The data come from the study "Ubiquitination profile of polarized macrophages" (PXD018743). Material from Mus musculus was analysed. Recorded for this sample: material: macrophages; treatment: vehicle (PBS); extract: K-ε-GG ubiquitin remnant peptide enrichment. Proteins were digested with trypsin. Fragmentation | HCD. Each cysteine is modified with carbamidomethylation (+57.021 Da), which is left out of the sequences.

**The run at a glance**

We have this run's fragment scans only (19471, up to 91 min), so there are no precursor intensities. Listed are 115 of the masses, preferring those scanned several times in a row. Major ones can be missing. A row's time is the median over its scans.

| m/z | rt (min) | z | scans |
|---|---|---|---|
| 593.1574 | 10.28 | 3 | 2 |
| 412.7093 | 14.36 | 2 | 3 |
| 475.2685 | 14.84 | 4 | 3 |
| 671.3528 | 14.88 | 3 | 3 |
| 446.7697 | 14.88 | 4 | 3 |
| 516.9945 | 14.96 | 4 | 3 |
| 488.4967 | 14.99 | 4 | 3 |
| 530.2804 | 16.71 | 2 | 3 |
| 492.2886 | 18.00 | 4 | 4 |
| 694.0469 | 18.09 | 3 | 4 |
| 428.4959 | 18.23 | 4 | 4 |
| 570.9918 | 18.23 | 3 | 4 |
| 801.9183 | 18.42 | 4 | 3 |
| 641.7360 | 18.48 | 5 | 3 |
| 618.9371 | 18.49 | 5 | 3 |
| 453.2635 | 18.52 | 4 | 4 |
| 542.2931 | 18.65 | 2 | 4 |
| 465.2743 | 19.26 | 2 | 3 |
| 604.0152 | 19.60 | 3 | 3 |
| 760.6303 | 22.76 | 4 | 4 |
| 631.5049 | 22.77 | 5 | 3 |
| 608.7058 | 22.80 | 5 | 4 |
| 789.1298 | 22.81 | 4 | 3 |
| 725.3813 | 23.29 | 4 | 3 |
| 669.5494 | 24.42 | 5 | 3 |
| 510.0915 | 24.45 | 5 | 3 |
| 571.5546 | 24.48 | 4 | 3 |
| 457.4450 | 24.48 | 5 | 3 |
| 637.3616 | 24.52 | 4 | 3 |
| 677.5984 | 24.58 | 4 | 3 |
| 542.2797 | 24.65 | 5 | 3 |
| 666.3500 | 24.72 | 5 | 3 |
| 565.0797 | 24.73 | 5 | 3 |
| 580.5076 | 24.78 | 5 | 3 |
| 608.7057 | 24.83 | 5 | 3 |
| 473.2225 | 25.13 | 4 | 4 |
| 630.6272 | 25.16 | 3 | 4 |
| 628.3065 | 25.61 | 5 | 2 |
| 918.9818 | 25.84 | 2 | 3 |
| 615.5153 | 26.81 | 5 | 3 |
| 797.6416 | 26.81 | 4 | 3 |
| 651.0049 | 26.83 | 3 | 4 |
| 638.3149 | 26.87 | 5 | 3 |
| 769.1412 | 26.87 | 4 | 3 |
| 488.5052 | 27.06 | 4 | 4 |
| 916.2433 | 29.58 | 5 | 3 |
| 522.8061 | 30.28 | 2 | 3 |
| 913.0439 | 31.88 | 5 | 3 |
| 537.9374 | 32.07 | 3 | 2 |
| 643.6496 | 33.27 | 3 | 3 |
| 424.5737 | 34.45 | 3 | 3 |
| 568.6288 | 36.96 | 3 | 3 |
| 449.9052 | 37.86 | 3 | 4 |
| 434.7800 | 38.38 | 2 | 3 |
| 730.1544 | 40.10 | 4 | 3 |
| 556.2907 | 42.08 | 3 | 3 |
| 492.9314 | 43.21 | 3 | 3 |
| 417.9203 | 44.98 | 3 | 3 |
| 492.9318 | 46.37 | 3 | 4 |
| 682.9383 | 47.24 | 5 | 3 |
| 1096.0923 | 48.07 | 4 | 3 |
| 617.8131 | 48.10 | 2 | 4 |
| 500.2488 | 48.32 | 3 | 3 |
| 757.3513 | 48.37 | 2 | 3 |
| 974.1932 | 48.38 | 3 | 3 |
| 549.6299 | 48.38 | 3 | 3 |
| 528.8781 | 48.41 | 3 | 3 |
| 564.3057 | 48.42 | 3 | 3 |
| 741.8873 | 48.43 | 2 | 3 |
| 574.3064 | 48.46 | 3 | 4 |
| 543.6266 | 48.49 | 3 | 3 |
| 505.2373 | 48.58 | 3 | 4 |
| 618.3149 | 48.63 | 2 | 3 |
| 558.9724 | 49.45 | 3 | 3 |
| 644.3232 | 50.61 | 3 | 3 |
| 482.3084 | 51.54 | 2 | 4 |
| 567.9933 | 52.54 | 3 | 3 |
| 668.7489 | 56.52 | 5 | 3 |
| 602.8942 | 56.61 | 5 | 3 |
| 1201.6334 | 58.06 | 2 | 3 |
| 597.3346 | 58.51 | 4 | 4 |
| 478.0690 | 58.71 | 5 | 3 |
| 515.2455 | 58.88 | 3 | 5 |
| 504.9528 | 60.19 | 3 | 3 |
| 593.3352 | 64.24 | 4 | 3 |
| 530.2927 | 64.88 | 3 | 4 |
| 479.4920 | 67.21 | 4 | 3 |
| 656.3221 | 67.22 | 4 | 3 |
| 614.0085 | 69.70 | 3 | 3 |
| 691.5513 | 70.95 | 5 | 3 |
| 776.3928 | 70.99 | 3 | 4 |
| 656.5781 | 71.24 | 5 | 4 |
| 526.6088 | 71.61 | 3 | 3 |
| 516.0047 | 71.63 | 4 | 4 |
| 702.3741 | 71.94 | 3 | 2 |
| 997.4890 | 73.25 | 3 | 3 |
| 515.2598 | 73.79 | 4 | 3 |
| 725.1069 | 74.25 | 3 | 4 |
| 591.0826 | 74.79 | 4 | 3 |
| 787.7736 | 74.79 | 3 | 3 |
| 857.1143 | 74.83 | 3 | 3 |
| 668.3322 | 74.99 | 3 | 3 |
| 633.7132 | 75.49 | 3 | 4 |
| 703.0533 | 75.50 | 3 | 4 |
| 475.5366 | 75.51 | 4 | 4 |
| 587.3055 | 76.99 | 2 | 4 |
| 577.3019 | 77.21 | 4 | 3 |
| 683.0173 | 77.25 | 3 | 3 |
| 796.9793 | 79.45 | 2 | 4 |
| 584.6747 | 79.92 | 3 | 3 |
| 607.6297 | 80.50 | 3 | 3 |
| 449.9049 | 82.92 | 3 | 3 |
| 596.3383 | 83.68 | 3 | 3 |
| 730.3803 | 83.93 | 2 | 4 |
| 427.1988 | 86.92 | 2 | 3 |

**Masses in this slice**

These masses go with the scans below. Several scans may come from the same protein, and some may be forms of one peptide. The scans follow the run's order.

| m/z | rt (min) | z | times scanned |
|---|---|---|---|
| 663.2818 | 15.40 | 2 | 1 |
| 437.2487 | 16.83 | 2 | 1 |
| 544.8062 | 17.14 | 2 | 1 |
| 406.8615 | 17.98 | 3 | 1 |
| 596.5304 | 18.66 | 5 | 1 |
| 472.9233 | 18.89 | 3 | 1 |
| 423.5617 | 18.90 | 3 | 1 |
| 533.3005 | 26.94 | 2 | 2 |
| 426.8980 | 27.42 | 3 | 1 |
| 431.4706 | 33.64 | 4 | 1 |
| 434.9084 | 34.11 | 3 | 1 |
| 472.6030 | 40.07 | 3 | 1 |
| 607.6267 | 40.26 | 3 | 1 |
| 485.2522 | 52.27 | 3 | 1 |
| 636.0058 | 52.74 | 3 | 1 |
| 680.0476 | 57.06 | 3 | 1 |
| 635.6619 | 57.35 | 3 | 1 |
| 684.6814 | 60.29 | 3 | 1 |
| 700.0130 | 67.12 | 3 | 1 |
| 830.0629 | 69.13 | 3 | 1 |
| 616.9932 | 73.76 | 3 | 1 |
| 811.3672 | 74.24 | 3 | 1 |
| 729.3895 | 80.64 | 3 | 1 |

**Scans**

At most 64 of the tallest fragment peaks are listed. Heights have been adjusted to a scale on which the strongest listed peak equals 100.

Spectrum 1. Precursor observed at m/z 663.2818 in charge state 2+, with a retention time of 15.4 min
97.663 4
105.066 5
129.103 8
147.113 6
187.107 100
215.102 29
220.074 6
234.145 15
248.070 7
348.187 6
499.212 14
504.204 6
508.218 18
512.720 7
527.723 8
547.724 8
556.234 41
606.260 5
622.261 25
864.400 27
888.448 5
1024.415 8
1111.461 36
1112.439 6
Matched peaks: 147.113 -> y1 | 234.145 -> y2 | 348.187 -> y3 | 508.218 -> y4 | 622.261 -> y5 | 864.400 -> y6 | 512.720 -> y7(2+) | 1111.461 -> y8 | 556.234 -> y8(2+) | 215.102 -> b2 | 129.103 -> y1-H2O | 504.204 -> y7-NH3(2+) | 547.724 -> y8-NH3(2+) | 187.107 -> a2 | 220.074 -> internal-SC-CO | 248.070 -> internal-SC
Leading candidate: DVSCK(gg)NCNSK
Assignment confidence: high, 99%
Not ruled out: none in contention
From: Protein yippee-like 5 (Ypel5, P62700)

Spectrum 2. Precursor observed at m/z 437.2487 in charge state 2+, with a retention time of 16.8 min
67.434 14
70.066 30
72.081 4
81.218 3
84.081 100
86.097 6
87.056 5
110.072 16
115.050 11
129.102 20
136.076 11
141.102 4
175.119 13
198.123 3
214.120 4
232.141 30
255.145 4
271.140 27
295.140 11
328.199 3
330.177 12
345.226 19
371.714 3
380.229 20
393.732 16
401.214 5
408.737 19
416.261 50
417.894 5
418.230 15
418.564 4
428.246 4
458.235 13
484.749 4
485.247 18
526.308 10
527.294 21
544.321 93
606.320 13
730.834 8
Matched peaks: 175.119 -> y1 | 232.141 -> y2 | 345.226 -> y3 | 416.261 -> y4 | 544.321 -> y5 | 393.732 -> y6(2+) | 330.177 -> b2 | 458.235 -> b3 | 328.199 -> y3-NH3 | 527.294 -> y5-NH3 | 428.246 -> prec-H2O(2+) | 86.097 -> imm(L/I)
Leading candidate: SK(gg)QALGR
Assignment confidence: high, 99%
Not ruled out: none in contention
From: NHP2-like protein 1 (Snu13, Q9D0T1)

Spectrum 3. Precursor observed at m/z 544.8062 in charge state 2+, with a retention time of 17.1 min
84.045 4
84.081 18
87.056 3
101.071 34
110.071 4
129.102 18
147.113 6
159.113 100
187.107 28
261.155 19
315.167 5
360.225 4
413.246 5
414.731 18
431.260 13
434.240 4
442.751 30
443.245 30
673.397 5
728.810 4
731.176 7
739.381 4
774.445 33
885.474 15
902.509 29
Matched peaks: 147.113 -> y1 | 261.155 -> y2 | 360.225 -> y3 | 431.260 -> y4 | 673.397 -> y5 | 774.445 -> y6 | 902.509 -> y7 | 187.107 -> b2 | 315.167 -> b3 | 414.731 -> b7(2+) | 129.102 -> y1-H2O | 885.474 -> y7-NH3 | 442.751 -> y7-H2O(2+) | 443.245 -> y7-NH3(2+) | 159.113 -> a2 | 84.045 -> imm(Q-NH3) | 84.081 -> imm(K-NH3) | 87.056 -> imm(N) | 101.071 -> imm(Q)
Leading candidate: SVQTK(gg)AVNK
Assignment confidence: high, 99%
Not ruled out: none in contention
From: HEAT repeat-containing protein 1 (Heatr1, G3X9B1)

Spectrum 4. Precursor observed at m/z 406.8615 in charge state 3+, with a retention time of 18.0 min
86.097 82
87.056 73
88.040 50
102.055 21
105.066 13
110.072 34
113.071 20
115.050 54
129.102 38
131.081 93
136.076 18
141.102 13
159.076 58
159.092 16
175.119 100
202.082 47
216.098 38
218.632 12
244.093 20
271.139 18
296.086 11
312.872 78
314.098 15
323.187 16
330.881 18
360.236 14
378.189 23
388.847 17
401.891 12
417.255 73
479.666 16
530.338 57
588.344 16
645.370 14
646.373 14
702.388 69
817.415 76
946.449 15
Matched peaks: 175.119 -> y1 | 417.255 -> y2 | 530.338 -> y3 | 645.370 -> y4 | 323.187 -> y4(2+) | 702.388 -> y5 | 817.415 -> y6 | 946.449 -> y7 | 159.076 -> b2 | 131.081 -> a2 | 202.082 -> internal-SN | 216.098 -> internal-NE-CO | 244.093 -> internal-NE | 86.097 -> imm(L/I) | 87.056 -> imm(N) | 88.040 -> imm(D) | 102.055 -> imm(E)
Leading candidate: ASNEDGDIK(gg)R
Assignment confidence: high, 99%
Not ruled out: none in contention
From: SUMO-activating enzyme subunit 2 (Uba2, Q9Z1F9)

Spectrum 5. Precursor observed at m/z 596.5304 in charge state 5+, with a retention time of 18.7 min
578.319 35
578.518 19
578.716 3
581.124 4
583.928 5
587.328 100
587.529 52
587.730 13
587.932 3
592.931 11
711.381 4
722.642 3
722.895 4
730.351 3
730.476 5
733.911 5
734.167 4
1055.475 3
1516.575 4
Matched peaks: no assignments
Leading candidate: unidentified

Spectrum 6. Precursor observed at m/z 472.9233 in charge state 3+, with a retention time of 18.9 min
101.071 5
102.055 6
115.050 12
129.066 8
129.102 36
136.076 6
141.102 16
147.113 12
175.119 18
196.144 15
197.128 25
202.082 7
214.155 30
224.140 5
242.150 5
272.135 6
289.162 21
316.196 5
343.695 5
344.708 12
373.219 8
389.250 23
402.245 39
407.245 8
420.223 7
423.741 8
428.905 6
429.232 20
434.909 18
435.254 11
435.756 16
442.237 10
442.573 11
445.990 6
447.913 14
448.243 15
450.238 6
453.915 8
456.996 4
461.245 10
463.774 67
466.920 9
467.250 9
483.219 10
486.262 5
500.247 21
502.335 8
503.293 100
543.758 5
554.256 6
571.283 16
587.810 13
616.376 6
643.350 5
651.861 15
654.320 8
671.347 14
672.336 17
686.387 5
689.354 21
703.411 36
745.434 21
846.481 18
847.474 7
Matched peaks: 175.119 -> y1 | 289.162 -> y2 | 402.245 -> y3 | 503.293 -> y4 | 745.434 -> y5 | 373.219 -> y5(2+) | 846.481 -> y6 | 423.741 -> y6(2+) | 500.247 -> b5 | 571.283 -> b6 | 672.336 -> b7 | 272.135 -> y2-NH3 | 486.262 -> y4-NH3 | 483.219 -> b5-NH3 | 554.256 -> b6-NH3 | 654.320 -> b7-H2O | 466.920 -> prec-H2O(3+) | 467.250 -> prec-NH3(3+) | 102.055 -> imm(E)
Leading candidate: KGANEATK(gg)TLNR
Assignment confidence: high, 99%
Not ruled out: none in contention
From: NHP2-like protein 1 (Snu13, Q9D0T1)

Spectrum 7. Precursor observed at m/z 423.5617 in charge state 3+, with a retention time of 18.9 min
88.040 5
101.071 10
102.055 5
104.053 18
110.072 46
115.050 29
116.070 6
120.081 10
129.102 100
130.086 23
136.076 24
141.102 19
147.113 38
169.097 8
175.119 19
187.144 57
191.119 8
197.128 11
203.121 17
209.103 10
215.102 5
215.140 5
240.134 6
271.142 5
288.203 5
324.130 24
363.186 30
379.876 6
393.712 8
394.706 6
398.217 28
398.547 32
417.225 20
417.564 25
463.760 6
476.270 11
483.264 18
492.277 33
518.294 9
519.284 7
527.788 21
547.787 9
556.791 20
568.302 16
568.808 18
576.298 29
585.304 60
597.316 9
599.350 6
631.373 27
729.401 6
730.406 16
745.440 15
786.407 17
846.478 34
Matched peaks: 175.119 -> y1 | 288.203 -> y2 | 745.440 -> y5 | 846.478 -> y6 | 492.277 -> y7(2+) | 527.788 -> y8(2+) | 585.304 -> y9(2+) | 215.102 -> b2 | 547.787 -> b9(2+) | 483.264 -> y7-H2O(2+) | 519.284 -> y8-NH3(2+) | 576.298 -> y9-H2O(2+) | 417.564 -> prec-H2O(3+) | 324.130 -> internal-DAH | 88.040 -> imm(D) | 101.071 -> imm(Q) | 110.072 -> imm(H)
Leading candidate: VDAHTSK(gg)QLR
Assignment confidence: high, 99%
Not ruled out: none in contention
From: HEAT repeat-containing protein 1 (Heatr1, G3X9B1)

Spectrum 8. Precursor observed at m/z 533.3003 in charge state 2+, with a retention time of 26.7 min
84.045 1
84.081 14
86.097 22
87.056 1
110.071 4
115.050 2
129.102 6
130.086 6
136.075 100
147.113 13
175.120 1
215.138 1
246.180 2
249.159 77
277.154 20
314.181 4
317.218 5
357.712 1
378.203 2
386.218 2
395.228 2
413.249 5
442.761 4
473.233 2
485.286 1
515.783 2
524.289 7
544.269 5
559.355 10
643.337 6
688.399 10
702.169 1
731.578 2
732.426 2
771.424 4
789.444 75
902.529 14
Matched peaks: 147.113 -> y1 | 246.180 -> y2 | 317.218 -> y3 | 559.355 -> y4 | 688.399 -> y5 | 789.444 -> y6 | 395.228 -> y6(2+) | 902.529 -> y7 | 277.154 -> b2 | 378.203 -> b3 | 129.102 -> y1-H2O | 130.086 -> y1-NH3 | 386.218 -> y6-H2O(2+) | 442.761 -> y7-H2O(2+) | 249.159 -> a2 | 524.289 -> prec-H2O(2+) | 215.138 -> internal-LT | 314.181 -> internal-K(gg)A | 413.249 -> internal-K(gg)AV | 473.233 -> internal-TEK(gg) | 544.269 -> internal-TEK(gg)A | 84.045 -> imm(E-H2O) | 84.081 -> imm(K-NH3) | 86.097 -> imm(L/I) | 136.075 -> imm(Y)
Leading candidate: YLTEK(gg)AVK
Assignment confidence: high, 99%
Not ruled out: none in contention
From: Transmembrane protein 41B (Tmem41b, Q8K1A5)

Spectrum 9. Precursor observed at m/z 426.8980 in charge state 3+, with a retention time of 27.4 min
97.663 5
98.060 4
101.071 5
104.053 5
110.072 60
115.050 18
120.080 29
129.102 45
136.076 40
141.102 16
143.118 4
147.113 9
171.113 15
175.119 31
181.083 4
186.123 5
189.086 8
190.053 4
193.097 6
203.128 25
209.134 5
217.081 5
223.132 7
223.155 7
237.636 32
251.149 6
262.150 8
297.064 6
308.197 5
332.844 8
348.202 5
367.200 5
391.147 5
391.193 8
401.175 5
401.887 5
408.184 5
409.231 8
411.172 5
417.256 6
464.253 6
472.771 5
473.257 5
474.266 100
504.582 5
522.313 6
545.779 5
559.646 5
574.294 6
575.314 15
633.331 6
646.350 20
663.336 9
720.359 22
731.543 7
Matched peaks: 175.119 -> y1 | 474.266 -> y4 | 237.636 -> y4(2+) | 575.314 -> y5 | 646.350 -> y6 | 473.257 -> y8(2+) | 171.113 -> b2 | 391.193 -> b4 | 633.331 -> b5 | 464.253 -> y8-H2O(2+) | 545.779 -> y9-H2O(2+) | 574.294 -> y10-H2O(2+) | 143.118 -> a2 | 136.076 -> imm(Y)
Leading candidate: IGYGK(gg)ATPTTR
Assignment confidence: high, 99%
Not ruled out: none in contention
From: RNA-binding protein 15 (Rbm15, Q0VBL3)

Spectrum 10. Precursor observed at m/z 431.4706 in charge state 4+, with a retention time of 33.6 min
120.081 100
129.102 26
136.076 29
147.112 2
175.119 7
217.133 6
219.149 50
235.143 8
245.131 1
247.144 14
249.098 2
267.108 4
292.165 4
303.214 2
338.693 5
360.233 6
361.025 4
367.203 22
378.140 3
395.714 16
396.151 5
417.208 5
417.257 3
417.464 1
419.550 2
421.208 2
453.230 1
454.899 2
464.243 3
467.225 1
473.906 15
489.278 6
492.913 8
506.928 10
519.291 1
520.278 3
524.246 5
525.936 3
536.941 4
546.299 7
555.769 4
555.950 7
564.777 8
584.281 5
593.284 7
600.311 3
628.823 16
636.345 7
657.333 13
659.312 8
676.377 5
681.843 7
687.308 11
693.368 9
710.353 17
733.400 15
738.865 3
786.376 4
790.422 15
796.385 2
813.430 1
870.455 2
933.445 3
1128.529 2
Matched peaks: 175.119 -> y1 | 417.257 -> y2 | 546.299 -> y3 | 693.368 -> y4 | 790.422 -> y5 | 395.714 -> y5(2+) | 464.243 -> y6(2+) | 593.284 -> y8(2+) | 657.333 -> y9(2+) | 738.865 -> y10(2+) | 492.913 -> y10(3+) | 525.936 -> y11(3+) | 247.144 -> b2 | 796.385 -> b6 | 933.445 -> b7 | 467.225 -> b7(2+) | 584.281 -> y8-H2O(2+) | 219.149 -> a2 | 249.098 -> internal-EH-H2O | 267.108 -> internal-EH | 292.165 -> internal-YK | 378.140 -> internal-EEH-H2O | 396.151 -> internal-EEH | 421.208 -> internal-YKE | 520.278 -> internal-VYKE | 524.246 -> internal-KEEH | 120.081 -> imm(F) | 136.076 -> imm(Y)
Leading candidate: FVYKEEHPFEK(gg)R
Assignment confidence: high, 99%
Not ruled out: none in contention
From: Gamma-aminobutyric acid receptor-associated protein (Gabarap, Q9DCD6)

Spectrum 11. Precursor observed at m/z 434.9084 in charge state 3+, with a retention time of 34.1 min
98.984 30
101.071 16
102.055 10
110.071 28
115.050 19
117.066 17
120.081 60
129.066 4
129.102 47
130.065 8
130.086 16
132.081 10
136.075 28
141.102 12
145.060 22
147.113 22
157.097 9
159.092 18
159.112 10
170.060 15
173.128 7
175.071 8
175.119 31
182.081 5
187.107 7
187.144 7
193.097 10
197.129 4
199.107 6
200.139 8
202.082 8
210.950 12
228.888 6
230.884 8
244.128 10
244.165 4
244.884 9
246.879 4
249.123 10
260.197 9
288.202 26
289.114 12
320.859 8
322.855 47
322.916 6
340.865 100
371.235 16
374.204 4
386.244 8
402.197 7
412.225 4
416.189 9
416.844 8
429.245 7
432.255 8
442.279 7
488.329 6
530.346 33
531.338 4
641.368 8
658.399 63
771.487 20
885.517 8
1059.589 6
Matched peaks: 175.119 -> y1 | 288.202 -> y2 | 658.399 -> y4 | 771.487 -> y5 | 386.244 -> y5(2+) | 885.517 -> y6 | 1059.589 -> y8 | 145.060 -> b2 | 244.128 -> b3 | 641.368 -> y4-NH3 | 117.066 -> a2 | 289.114 -> internal-SSN | 402.197 -> internal-SSNI | 101.071 -> imm(Q)
Leading candidate: SGVSSNIQK(gg)LR
Assignment confidence: high, 99%
Not ruled out: none in contention
From: Rho GTPase-activating protein 30 (Arhgap30, Q640N3)

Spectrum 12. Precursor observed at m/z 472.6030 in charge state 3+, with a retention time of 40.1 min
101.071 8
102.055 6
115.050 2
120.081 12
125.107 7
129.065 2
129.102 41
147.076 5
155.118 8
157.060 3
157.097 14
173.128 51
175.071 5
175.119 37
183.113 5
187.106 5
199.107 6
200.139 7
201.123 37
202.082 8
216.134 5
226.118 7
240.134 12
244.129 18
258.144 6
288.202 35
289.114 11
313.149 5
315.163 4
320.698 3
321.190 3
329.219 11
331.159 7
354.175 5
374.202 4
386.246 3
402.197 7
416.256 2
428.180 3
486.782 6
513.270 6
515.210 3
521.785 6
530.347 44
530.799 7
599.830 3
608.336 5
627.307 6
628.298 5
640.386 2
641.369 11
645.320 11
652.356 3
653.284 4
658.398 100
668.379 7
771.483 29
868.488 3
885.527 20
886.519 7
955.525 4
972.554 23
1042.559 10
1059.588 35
Compared with scan 11, this peptide measures about 113.08 Da heavier. The peaks in common include that scan's y1, y2, y4, y5, y5(2+), y6 and y8. Shifted by that mass: scan 11's b2 to 258.144 (b3 here).
Matched peaks: 175.119 -> y1 | 288.202 -> y2 | 658.398 -> y4 | 771.483 -> y5 | 386.246 -> y5(2+) | 885.527 -> y6 | 972.554 -> y7 | 486.782 -> y7(2+) | 1059.588 -> y8 | 608.336 -> y10(2+) | 201.123 -> b2 | 258.144 -> b3 | 645.320 -> b7 | 640.386 -> y4-H2O | 641.369 -> y4-NH3 | 321.190 -> y4-NH3(2+) | 955.525 -> y7-NH3 | 1042.559 -> y8-NH3 | 521.785 -> y8-NH3(2+) | 599.830 -> y10-NH3(2+) | 183.113 -> b2-H2O | 240.134 -> b3-H2O | 513.270 -> b6-H2O | 627.307 -> b7-H2O | 628.298 -> b7-NH3 | 173.128 -> a2 | 129.102 -> internal-GV-CO | 147.076 -> internal-SS-CO | 157.060 -> internal-SS-H2O | 157.097 -> internal-GV | 175.071 -> internal-SS | 187.106 -> internal-VS | 202.082 -> internal-SN | 226.118 -> internal-SGV-H2O | 244.129 -> internal-SGV | 289.114 -> internal-SSN | 315.163 -> internal-SNI | 331.159 -> internal-SGVS | 402.197 -> internal-SSNI | 101.071 -> imm(Q)
Leading candidate: LSGVSSNIQK(gg)LR
Assignment confidence: high, 99%
Not ruled out: none in contention
From: Rho GTPase-activating protein 30 (Arhgap30, Q640N3)

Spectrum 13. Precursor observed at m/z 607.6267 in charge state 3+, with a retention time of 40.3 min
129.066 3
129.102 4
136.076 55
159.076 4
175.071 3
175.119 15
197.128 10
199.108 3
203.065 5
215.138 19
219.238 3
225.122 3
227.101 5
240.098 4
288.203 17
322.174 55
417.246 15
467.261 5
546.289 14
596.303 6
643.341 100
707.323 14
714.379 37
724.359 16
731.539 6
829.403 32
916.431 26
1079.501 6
Matched peaks: 175.119 -> y1 | 288.203 -> y2 | 417.246 -> y3 | 546.289 -> y4 | 643.341 -> y5 | 322.174 -> y5(2+) | 714.379 -> y6 | 829.403 -> y7 | 916.431 -> y8 | 1079.501 -> y9 | 225.122 -> b2-H2O | 467.261 -> b3-H2O | 596.303 -> b4-H2O | 724.359 -> b5-H2O | 215.138 -> a2 | 175.071 -> internal-SD-CO | 199.108 -> internal-PE-CO | 203.065 -> internal-SD | 227.101 -> internal-PE | 136.076 -> imm(Y)
Leading candidate: ELK(gg)EQYSDAPEEIR
Assignment confidence: high, 99%
Not ruled out: none in contention
From: Neuroguidin (Ngdn, Q9DB96)

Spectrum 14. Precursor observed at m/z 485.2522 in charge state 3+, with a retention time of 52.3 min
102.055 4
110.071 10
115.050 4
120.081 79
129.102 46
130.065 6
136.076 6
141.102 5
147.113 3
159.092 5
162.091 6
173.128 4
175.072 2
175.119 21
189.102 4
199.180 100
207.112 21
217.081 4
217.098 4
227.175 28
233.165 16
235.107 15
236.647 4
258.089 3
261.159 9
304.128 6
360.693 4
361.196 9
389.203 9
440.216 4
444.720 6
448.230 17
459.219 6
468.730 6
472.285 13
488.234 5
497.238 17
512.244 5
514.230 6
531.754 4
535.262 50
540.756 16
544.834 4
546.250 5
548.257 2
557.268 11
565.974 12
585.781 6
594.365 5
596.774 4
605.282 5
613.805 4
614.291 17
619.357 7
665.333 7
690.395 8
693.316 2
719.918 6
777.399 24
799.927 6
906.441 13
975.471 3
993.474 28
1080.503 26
Matched peaks: 175.119 -> y1 | 361.196 -> y2 | 448.230 -> y3 | 535.262 -> y4 | 777.399 -> y5 | 389.203 -> y5(2+) | 906.441 -> y6 | 993.474 -> y7 | 497.238 -> y7(2+) | 1080.503 -> y8 | 540.756 -> y8(2+) | 614.291 -> y9(2+) | 227.175 -> b2 | 444.720 -> y6-H2O(2+) | 975.471 -> y7-H2O | 488.234 -> y7-H2O(2+) | 531.754 -> y8-H2O(2+) | 605.282 -> y9-H2O(2+) | 199.180 -> a2 | 175.072 -> internal-SS | 207.112 -> internal-FS-CO | 217.081 -> internal-SE | 217.098 -> internal-FS-H2O | 233.165 -> internal-LF-CO | 235.107 -> internal-FS | 261.159 -> internal-LF | 459.219 -> internal-SEK(gg) | 546.250 -> internal-SSEK(gg) | 102.055 -> imm(E) | 120.081 -> imm(F) | 159.092 -> imm(W)
Leading candidate: LLFSSEK(gg)SSWR
Assignment confidence: high, 99%
Not ruled out: none in contention
From: Ubiquitin carboxyl-terminal hydrolase MINDY-3 (Mindy3, Q9CV28)

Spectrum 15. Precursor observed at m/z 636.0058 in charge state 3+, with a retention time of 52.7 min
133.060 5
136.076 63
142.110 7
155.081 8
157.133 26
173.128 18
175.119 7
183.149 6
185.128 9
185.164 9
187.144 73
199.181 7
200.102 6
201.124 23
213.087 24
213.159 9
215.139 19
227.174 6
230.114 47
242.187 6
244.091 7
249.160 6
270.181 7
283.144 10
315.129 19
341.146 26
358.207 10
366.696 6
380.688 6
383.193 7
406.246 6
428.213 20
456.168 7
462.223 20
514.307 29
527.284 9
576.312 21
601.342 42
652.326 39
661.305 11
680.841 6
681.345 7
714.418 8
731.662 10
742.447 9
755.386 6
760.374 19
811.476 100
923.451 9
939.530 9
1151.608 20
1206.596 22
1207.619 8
Matched peaks: 175.119 -> y1 | 514.307 -> y3 | 601.342 -> y4 | 714.418 -> y5 | 811.476 -> y6 | 406.246 -> y6(2+) | 939.530 -> y7 | 1151.608 -> y9 | 576.312 -> y9(2+) | 200.102 -> b3 | 315.129 -> b4 | 428.213 -> b5 | 527.284 -> b6 | 755.386 -> b8 | 244.091 -> internal-GAD | 341.146 -> internal-PDQ | 456.168 -> internal-DPDQ
Leading candidate: AGADLVIDPDQPLSPK(gg)R
Assignment confidence: high, 99%
Not ruled out: none in contention
From: Oxidative stress-induced growth inhibitor 1 (Osgin1, Q8VC10)

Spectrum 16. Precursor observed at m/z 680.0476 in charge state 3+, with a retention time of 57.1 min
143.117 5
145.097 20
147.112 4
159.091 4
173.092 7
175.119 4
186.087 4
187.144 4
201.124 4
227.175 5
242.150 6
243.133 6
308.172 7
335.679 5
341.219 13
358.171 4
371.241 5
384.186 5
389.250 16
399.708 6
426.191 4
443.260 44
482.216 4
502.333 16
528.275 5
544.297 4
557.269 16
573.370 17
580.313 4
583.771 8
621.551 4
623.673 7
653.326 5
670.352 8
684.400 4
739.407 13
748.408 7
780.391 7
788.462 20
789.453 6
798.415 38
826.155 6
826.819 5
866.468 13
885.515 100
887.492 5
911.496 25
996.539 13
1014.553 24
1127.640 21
Matched peaks: 147.112 -> y1 | 389.250 -> y2 | 502.333 -> y3 | 573.370 -> y4 | 788.462 -> y6 | 885.515 -> y7 | 443.260 -> y7(2+) | 1014.553 -> y8 | 1127.640 -> y9 | 173.092 -> b2 | 358.171 -> b4 | 557.269 -> b6 | 670.352 -> b7 | 798.415 -> b8 | 911.496 -> b9 | 371.241 -> y2-H2O | 684.400 -> y5-NH3 | 996.539 -> y8-H2O | 653.326 -> b7-NH3 | 780.391 -> b8-H2O | 145.097 -> a2 | 186.087 -> internal-GQ | 227.175 -> internal-IL | 242.150 -> internal-LQ | 243.133 -> internal-LE | 384.186 -> internal-PSQA | 739.407 -> internal-PSQALK(gg)
Leading candidate: TAGQQALQILEPSQALK(gg)K
Assignment confidence: high, 98%
Not ruled out: none in contention
From: DNA polymerase kappa (Polk, Q9QUG2)

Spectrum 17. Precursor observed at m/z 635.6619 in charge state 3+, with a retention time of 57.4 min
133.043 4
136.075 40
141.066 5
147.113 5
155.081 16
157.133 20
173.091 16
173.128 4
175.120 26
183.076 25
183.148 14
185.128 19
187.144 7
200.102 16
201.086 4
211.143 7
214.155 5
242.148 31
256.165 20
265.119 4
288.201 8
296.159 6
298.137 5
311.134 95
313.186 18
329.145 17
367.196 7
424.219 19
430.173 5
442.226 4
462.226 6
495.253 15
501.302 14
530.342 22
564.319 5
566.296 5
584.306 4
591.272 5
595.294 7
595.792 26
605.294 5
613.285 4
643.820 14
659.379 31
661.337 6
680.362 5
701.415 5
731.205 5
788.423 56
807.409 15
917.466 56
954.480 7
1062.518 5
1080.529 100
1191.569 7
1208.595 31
Matched peaks: 175.120 -> y1 | 288.201 -> y2 | 530.342 -> y3 | 659.379 -> y4 | 788.423 -> y5 | 917.466 -> y6 | 1080.529 -> y7 | 1208.595 -> y8 | 661.337 -> y9(2+) | 201.086 -> b2 | 329.145 -> b3 | 442.226 -> b4 | 584.306 -> b6 | 1062.518 -> y7-H2O | 1191.569 -> y8-NH3 | 595.792 -> y8-H2O(2+) | 183.076 -> b2-H2O | 311.134 -> b3-H2O | 424.219 -> b4-H2O | 495.253 -> b5-H2O | 566.296 -> b6-H2O | 680.362 -> b7-NH3 | 173.091 -> a2 | 157.133 -> internal-LA-CO | 185.128 -> internal-LA | 200.102 -> internal-AQ | 214.155 -> internal-QL-CO | 242.148 -> internal-QL | 256.165 -> internal-LAA | 313.186 -> internal-AQL | 136.075 -> imm(Y)
Leading candidate: EAQLAALQYEEEK(gg)IR
Assignment confidence: high, 99%
Not ruled out: none in contention
From: DISP complex protein LRCH3 (Lrch3, Q8BVU0)

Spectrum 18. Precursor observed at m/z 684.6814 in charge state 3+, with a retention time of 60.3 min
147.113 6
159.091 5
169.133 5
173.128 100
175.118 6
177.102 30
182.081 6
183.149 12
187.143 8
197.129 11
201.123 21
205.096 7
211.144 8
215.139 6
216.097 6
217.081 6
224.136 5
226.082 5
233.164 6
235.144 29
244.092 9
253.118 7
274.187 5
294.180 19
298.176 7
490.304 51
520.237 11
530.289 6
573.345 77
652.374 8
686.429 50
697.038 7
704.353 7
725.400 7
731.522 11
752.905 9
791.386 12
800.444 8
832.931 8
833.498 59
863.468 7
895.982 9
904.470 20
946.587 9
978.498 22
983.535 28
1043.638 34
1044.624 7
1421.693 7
Matched peaks: 147.113 -> y1 | 294.180 -> y2 | 197.129 -> y3(2+) | 490.304 -> y4 | 863.468 -> y7 | 978.498 -> y8 | 1421.693 -> y12 | 201.123 -> b2 | 173.128 -> a2 | 530.289 -> internal-VSTK(gg)
Leading candidate: TVSTK(gg)SEVQDEMLPVFK
Assignment confidence: high, 99%
Not ruled out: none in contention
From: HEAT repeat-containing protein 1 (Heatr1, G3X9B1)

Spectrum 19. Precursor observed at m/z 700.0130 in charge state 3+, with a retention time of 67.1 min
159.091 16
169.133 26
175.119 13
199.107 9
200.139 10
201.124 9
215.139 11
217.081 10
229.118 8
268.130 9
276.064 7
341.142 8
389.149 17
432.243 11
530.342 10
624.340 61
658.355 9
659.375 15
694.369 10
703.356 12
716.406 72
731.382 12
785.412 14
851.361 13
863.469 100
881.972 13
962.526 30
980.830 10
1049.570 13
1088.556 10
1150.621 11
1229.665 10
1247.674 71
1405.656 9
Matched peaks: 175.119 -> y1 | 530.342 -> y3 | 716.406 -> y5 | 863.469 -> y6 | 432.243 -> y6(2+) | 1049.570 -> y8 | 1150.621 -> y9 | 1247.674 -> y10 | 624.340 -> y10(2+) | 229.118 -> b2 | 389.149 -> b3 | 851.361 -> b7 | 1229.665 -> y10-H2O | 201.124 -> a2 | 199.107 -> internal-PT | 217.081 -> internal-SE | 276.064 -> internal-DC
Leading candidate: IDCFSEVPTSVFGEK(gg)LR
Assignment confidence: high, 99%
Not ruled out: none in contention
From: Nucleolar protein 56 (Nop56, Q9D6Z1)

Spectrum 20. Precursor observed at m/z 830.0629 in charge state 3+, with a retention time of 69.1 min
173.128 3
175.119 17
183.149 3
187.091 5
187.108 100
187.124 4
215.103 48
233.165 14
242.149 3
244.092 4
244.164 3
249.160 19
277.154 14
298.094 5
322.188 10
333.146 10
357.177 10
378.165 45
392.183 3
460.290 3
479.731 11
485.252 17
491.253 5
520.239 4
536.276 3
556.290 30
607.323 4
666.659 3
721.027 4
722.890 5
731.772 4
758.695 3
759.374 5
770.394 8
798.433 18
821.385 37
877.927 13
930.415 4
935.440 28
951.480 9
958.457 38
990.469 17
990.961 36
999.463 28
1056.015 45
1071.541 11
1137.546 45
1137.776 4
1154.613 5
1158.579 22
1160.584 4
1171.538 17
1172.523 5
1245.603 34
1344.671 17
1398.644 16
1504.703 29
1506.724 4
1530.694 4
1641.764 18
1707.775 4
Matched peaks: 175.119 -> y1 | 322.188 -> y2 | 485.252 -> y3 | 556.290 -> y4 | 798.433 -> y5 | 958.457 -> y6 | 479.731 -> y6(2+) | 1071.541 -> y7 | 536.276 -> y7(2+) | 1158.579 -> y8 | 1245.603 -> y9 | 1344.671 -> y10 | 1504.703 -> y11 | 1641.764 -> y12 | 821.385 -> y12(2+) | 877.927 -> y13(2+) | 935.440 -> y14(2+) | 999.463 -> y15(2+) | 1056.015 -> y16(2+) | 1137.546 -> y17(2+) | 758.695 -> y17(3+) | 215.103 -> b2 | 378.165 -> b3 | 491.253 -> b4 | 990.469 -> y15-H2O(2+) | 990.961 -> y15-NH3(2+) | 187.108 -> a2 | 242.149 -> internal-LQ | 244.092 -> internal-QD | 249.160 -> internal-YL-CO | 277.154 -> internal-YL | 298.094 -> internal-HC | 357.177 -> internal-LQD | 520.239 -> internal-YLQD
Leading candidate: DVYLQDIHCVSSLCK(gg)AYFR
Assignment confidence: high, 99%
Not ruled out: none in contention
From: Rho GTPase-activating protein 30 (Arhgap30, Q640N3)

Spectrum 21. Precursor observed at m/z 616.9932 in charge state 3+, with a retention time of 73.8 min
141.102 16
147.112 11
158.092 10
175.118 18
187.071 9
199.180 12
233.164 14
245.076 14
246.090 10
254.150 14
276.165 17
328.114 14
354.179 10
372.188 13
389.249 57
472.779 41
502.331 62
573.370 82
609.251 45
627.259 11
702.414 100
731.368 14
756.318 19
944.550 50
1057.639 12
Matched peaks: 175.118 -> y1 | 276.165 -> y2 | 389.249 -> y3 | 502.331 -> y4 | 573.370 -> y5 | 702.414 -> y6 | 944.550 -> y7 | 472.779 -> y7(2+) | 1057.639 -> y8 | 187.071 -> b2 | 158.092 -> y1-NH3 | 627.259 -> b6-H2O | 245.076 -> internal-DE | 354.179 -> internal-K(gg)E-H2O | 372.188 -> internal-K(gg)E
Leading candidate: EGIDETFIK(gg)EAILTR
Assignment confidence: high, 99%
Not ruled out: none in contention
From: HEAT repeat-containing protein 1 (Heatr1, G3X9B1)

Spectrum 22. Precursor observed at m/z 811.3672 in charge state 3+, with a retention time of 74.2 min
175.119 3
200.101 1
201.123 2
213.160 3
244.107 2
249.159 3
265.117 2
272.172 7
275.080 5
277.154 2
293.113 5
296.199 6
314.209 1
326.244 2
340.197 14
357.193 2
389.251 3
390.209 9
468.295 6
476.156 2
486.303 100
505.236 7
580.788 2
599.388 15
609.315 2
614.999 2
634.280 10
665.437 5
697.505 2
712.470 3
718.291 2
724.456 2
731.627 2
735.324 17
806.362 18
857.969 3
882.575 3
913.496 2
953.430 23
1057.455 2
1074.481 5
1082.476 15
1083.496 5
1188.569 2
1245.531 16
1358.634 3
Matched peaks: 175.119 -> y1 | 390.209 -> y3 | 505.236 -> y4 | 634.280 -> y5 | 735.324 -> y6 | 806.362 -> y7 | 953.430 -> y8 | 1082.476 -> y9 | 1245.531 -> y10 | 1358.634 -> y11 | 275.080 -> b2 | 476.156 -> b4 | 718.291 -> b5 | 1074.481 -> b8 | 1057.455 -> b8-NH3 | 357.193 -> internal-LGW
Leading candidate: NCNSK(gg)LGWIYEFATEDSQR
Assignment confidence: high, 99%
Not ruled out: none in contention
From: Protein yippee-like 5 (Ypel5, P62700)

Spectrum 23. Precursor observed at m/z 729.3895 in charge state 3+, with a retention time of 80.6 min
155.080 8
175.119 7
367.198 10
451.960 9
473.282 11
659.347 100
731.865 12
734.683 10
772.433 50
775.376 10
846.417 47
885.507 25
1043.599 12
Matched peaks: 175.119 -> y1 | 473.282 -> y5 | 659.347 -> y7 | 772.433 -> y8 | 885.507 -> y9 | 775.376 -> b6 | 846.417 -> b7
Leading candidate: SK(gg)MSQVAPSLSALIGEAVGAR
Assignment confidence: fairly high, 90%
Not ruled out: none in contention
From: Nucleolar protein 56 (Nop56, Q9D6Z1)

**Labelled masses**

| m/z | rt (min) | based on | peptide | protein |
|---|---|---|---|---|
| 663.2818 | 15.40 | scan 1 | DVSCK(gg)NCNSK | Ypel5 |
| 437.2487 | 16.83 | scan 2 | SK(gg)QALGR | Snu13 |
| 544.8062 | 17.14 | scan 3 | SVQTK(gg)AVNK | Heatr1 |
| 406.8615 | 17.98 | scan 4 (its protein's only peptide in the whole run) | ASNEDGDIK(gg)R | Uba2 (rests on one peptide) |
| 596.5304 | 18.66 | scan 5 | not assigned | - |
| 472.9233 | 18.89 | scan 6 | KGANEATK(gg)TLNR | Snu13 |
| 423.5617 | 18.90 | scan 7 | VDAHTSK(gg)QLR | Heatr1 |
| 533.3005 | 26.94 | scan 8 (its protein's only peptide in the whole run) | YLTEK(gg)AVK | Tmem41b (rests on one peptide) |
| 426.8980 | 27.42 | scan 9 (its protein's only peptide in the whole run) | IGYGK(gg)ATPTTR | Rbm15 (rests on one peptide) |
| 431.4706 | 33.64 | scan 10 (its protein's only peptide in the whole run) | FVYKEEHPFEK(gg)R | Gabarap (rests on one peptide) |
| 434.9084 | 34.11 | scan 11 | SGVSSNIQK(gg)LR | Arhgap30 |
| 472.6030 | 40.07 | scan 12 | LSGVSSNIQK(gg)LR | Arhgap30 |
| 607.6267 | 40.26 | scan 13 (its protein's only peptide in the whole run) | ELK(gg)EQYSDAPEEIR | Ngdn (rests on one peptide) |
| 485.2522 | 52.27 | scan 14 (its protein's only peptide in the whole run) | LLFSSEK(gg)SSWR | Mindy3 (rests on one peptide) |
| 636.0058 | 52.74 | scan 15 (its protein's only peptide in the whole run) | AGADLVIDPDQPLSPK(gg)R | Osgin1 (rests on one peptide) |
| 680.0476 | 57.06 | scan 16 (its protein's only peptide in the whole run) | TAGQQALQILEPSQALK(gg)K | Polk (rests on one peptide) |
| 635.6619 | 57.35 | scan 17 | EAQLAALQYEEEK(gg)IR | Lrch3 |
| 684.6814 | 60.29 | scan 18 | TVSTK(gg)SEVQDEMLPVFK | Heatr1 |
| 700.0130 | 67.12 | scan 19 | IDCFSEVPTSVFGEK(gg)LR | Nop56 |
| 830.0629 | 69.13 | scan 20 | DVYLQDIHCVSSLCK(gg)AYFR | Arhgap30 |
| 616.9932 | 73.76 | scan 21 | EGIDETFIK(gg)EAILTR | Heatr1 |
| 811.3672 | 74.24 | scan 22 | NCNSK(gg)LGWIYEFATEDSQR | Ypel5 |
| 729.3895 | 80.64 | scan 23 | SK(gg)MSQVAPSLSALIGEAVGAR | Nop56 |

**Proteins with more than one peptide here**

- Scans 1 and 22: 2 peptides of Protein yippee-like 5 (Ypel5, P62700). These scans cover residues 70-93 of its 121 residues.
- Scans 2 and 6: 2 peptides of NHP2-like protein 1 (Snu13, Q9D0T1). These scans cover residues 37-48 and 85-91 of its 128 residues.
- Scans 3, 7, 18 and 21: 4 peptides of HEAT repeat-containing protein 1 (Heatr1, G3X9B1). These scans cover residues 80-88, 511-525 and 1484-1510 of its 2143 residues.
- Scans 11, 12 and 20: 3 peptides of Rho GTPase-activating protein 30 (Arhgap30, Q640N3). These scans cover residues 56-67 and 81-99 of its 1101 residues.
- Scans 19 and 23: 2 peptides of Nucleolar protein 56 (Nop56, Q9D6Z1). These scans cover residues 287-307 and 382-398 of its 580 residues.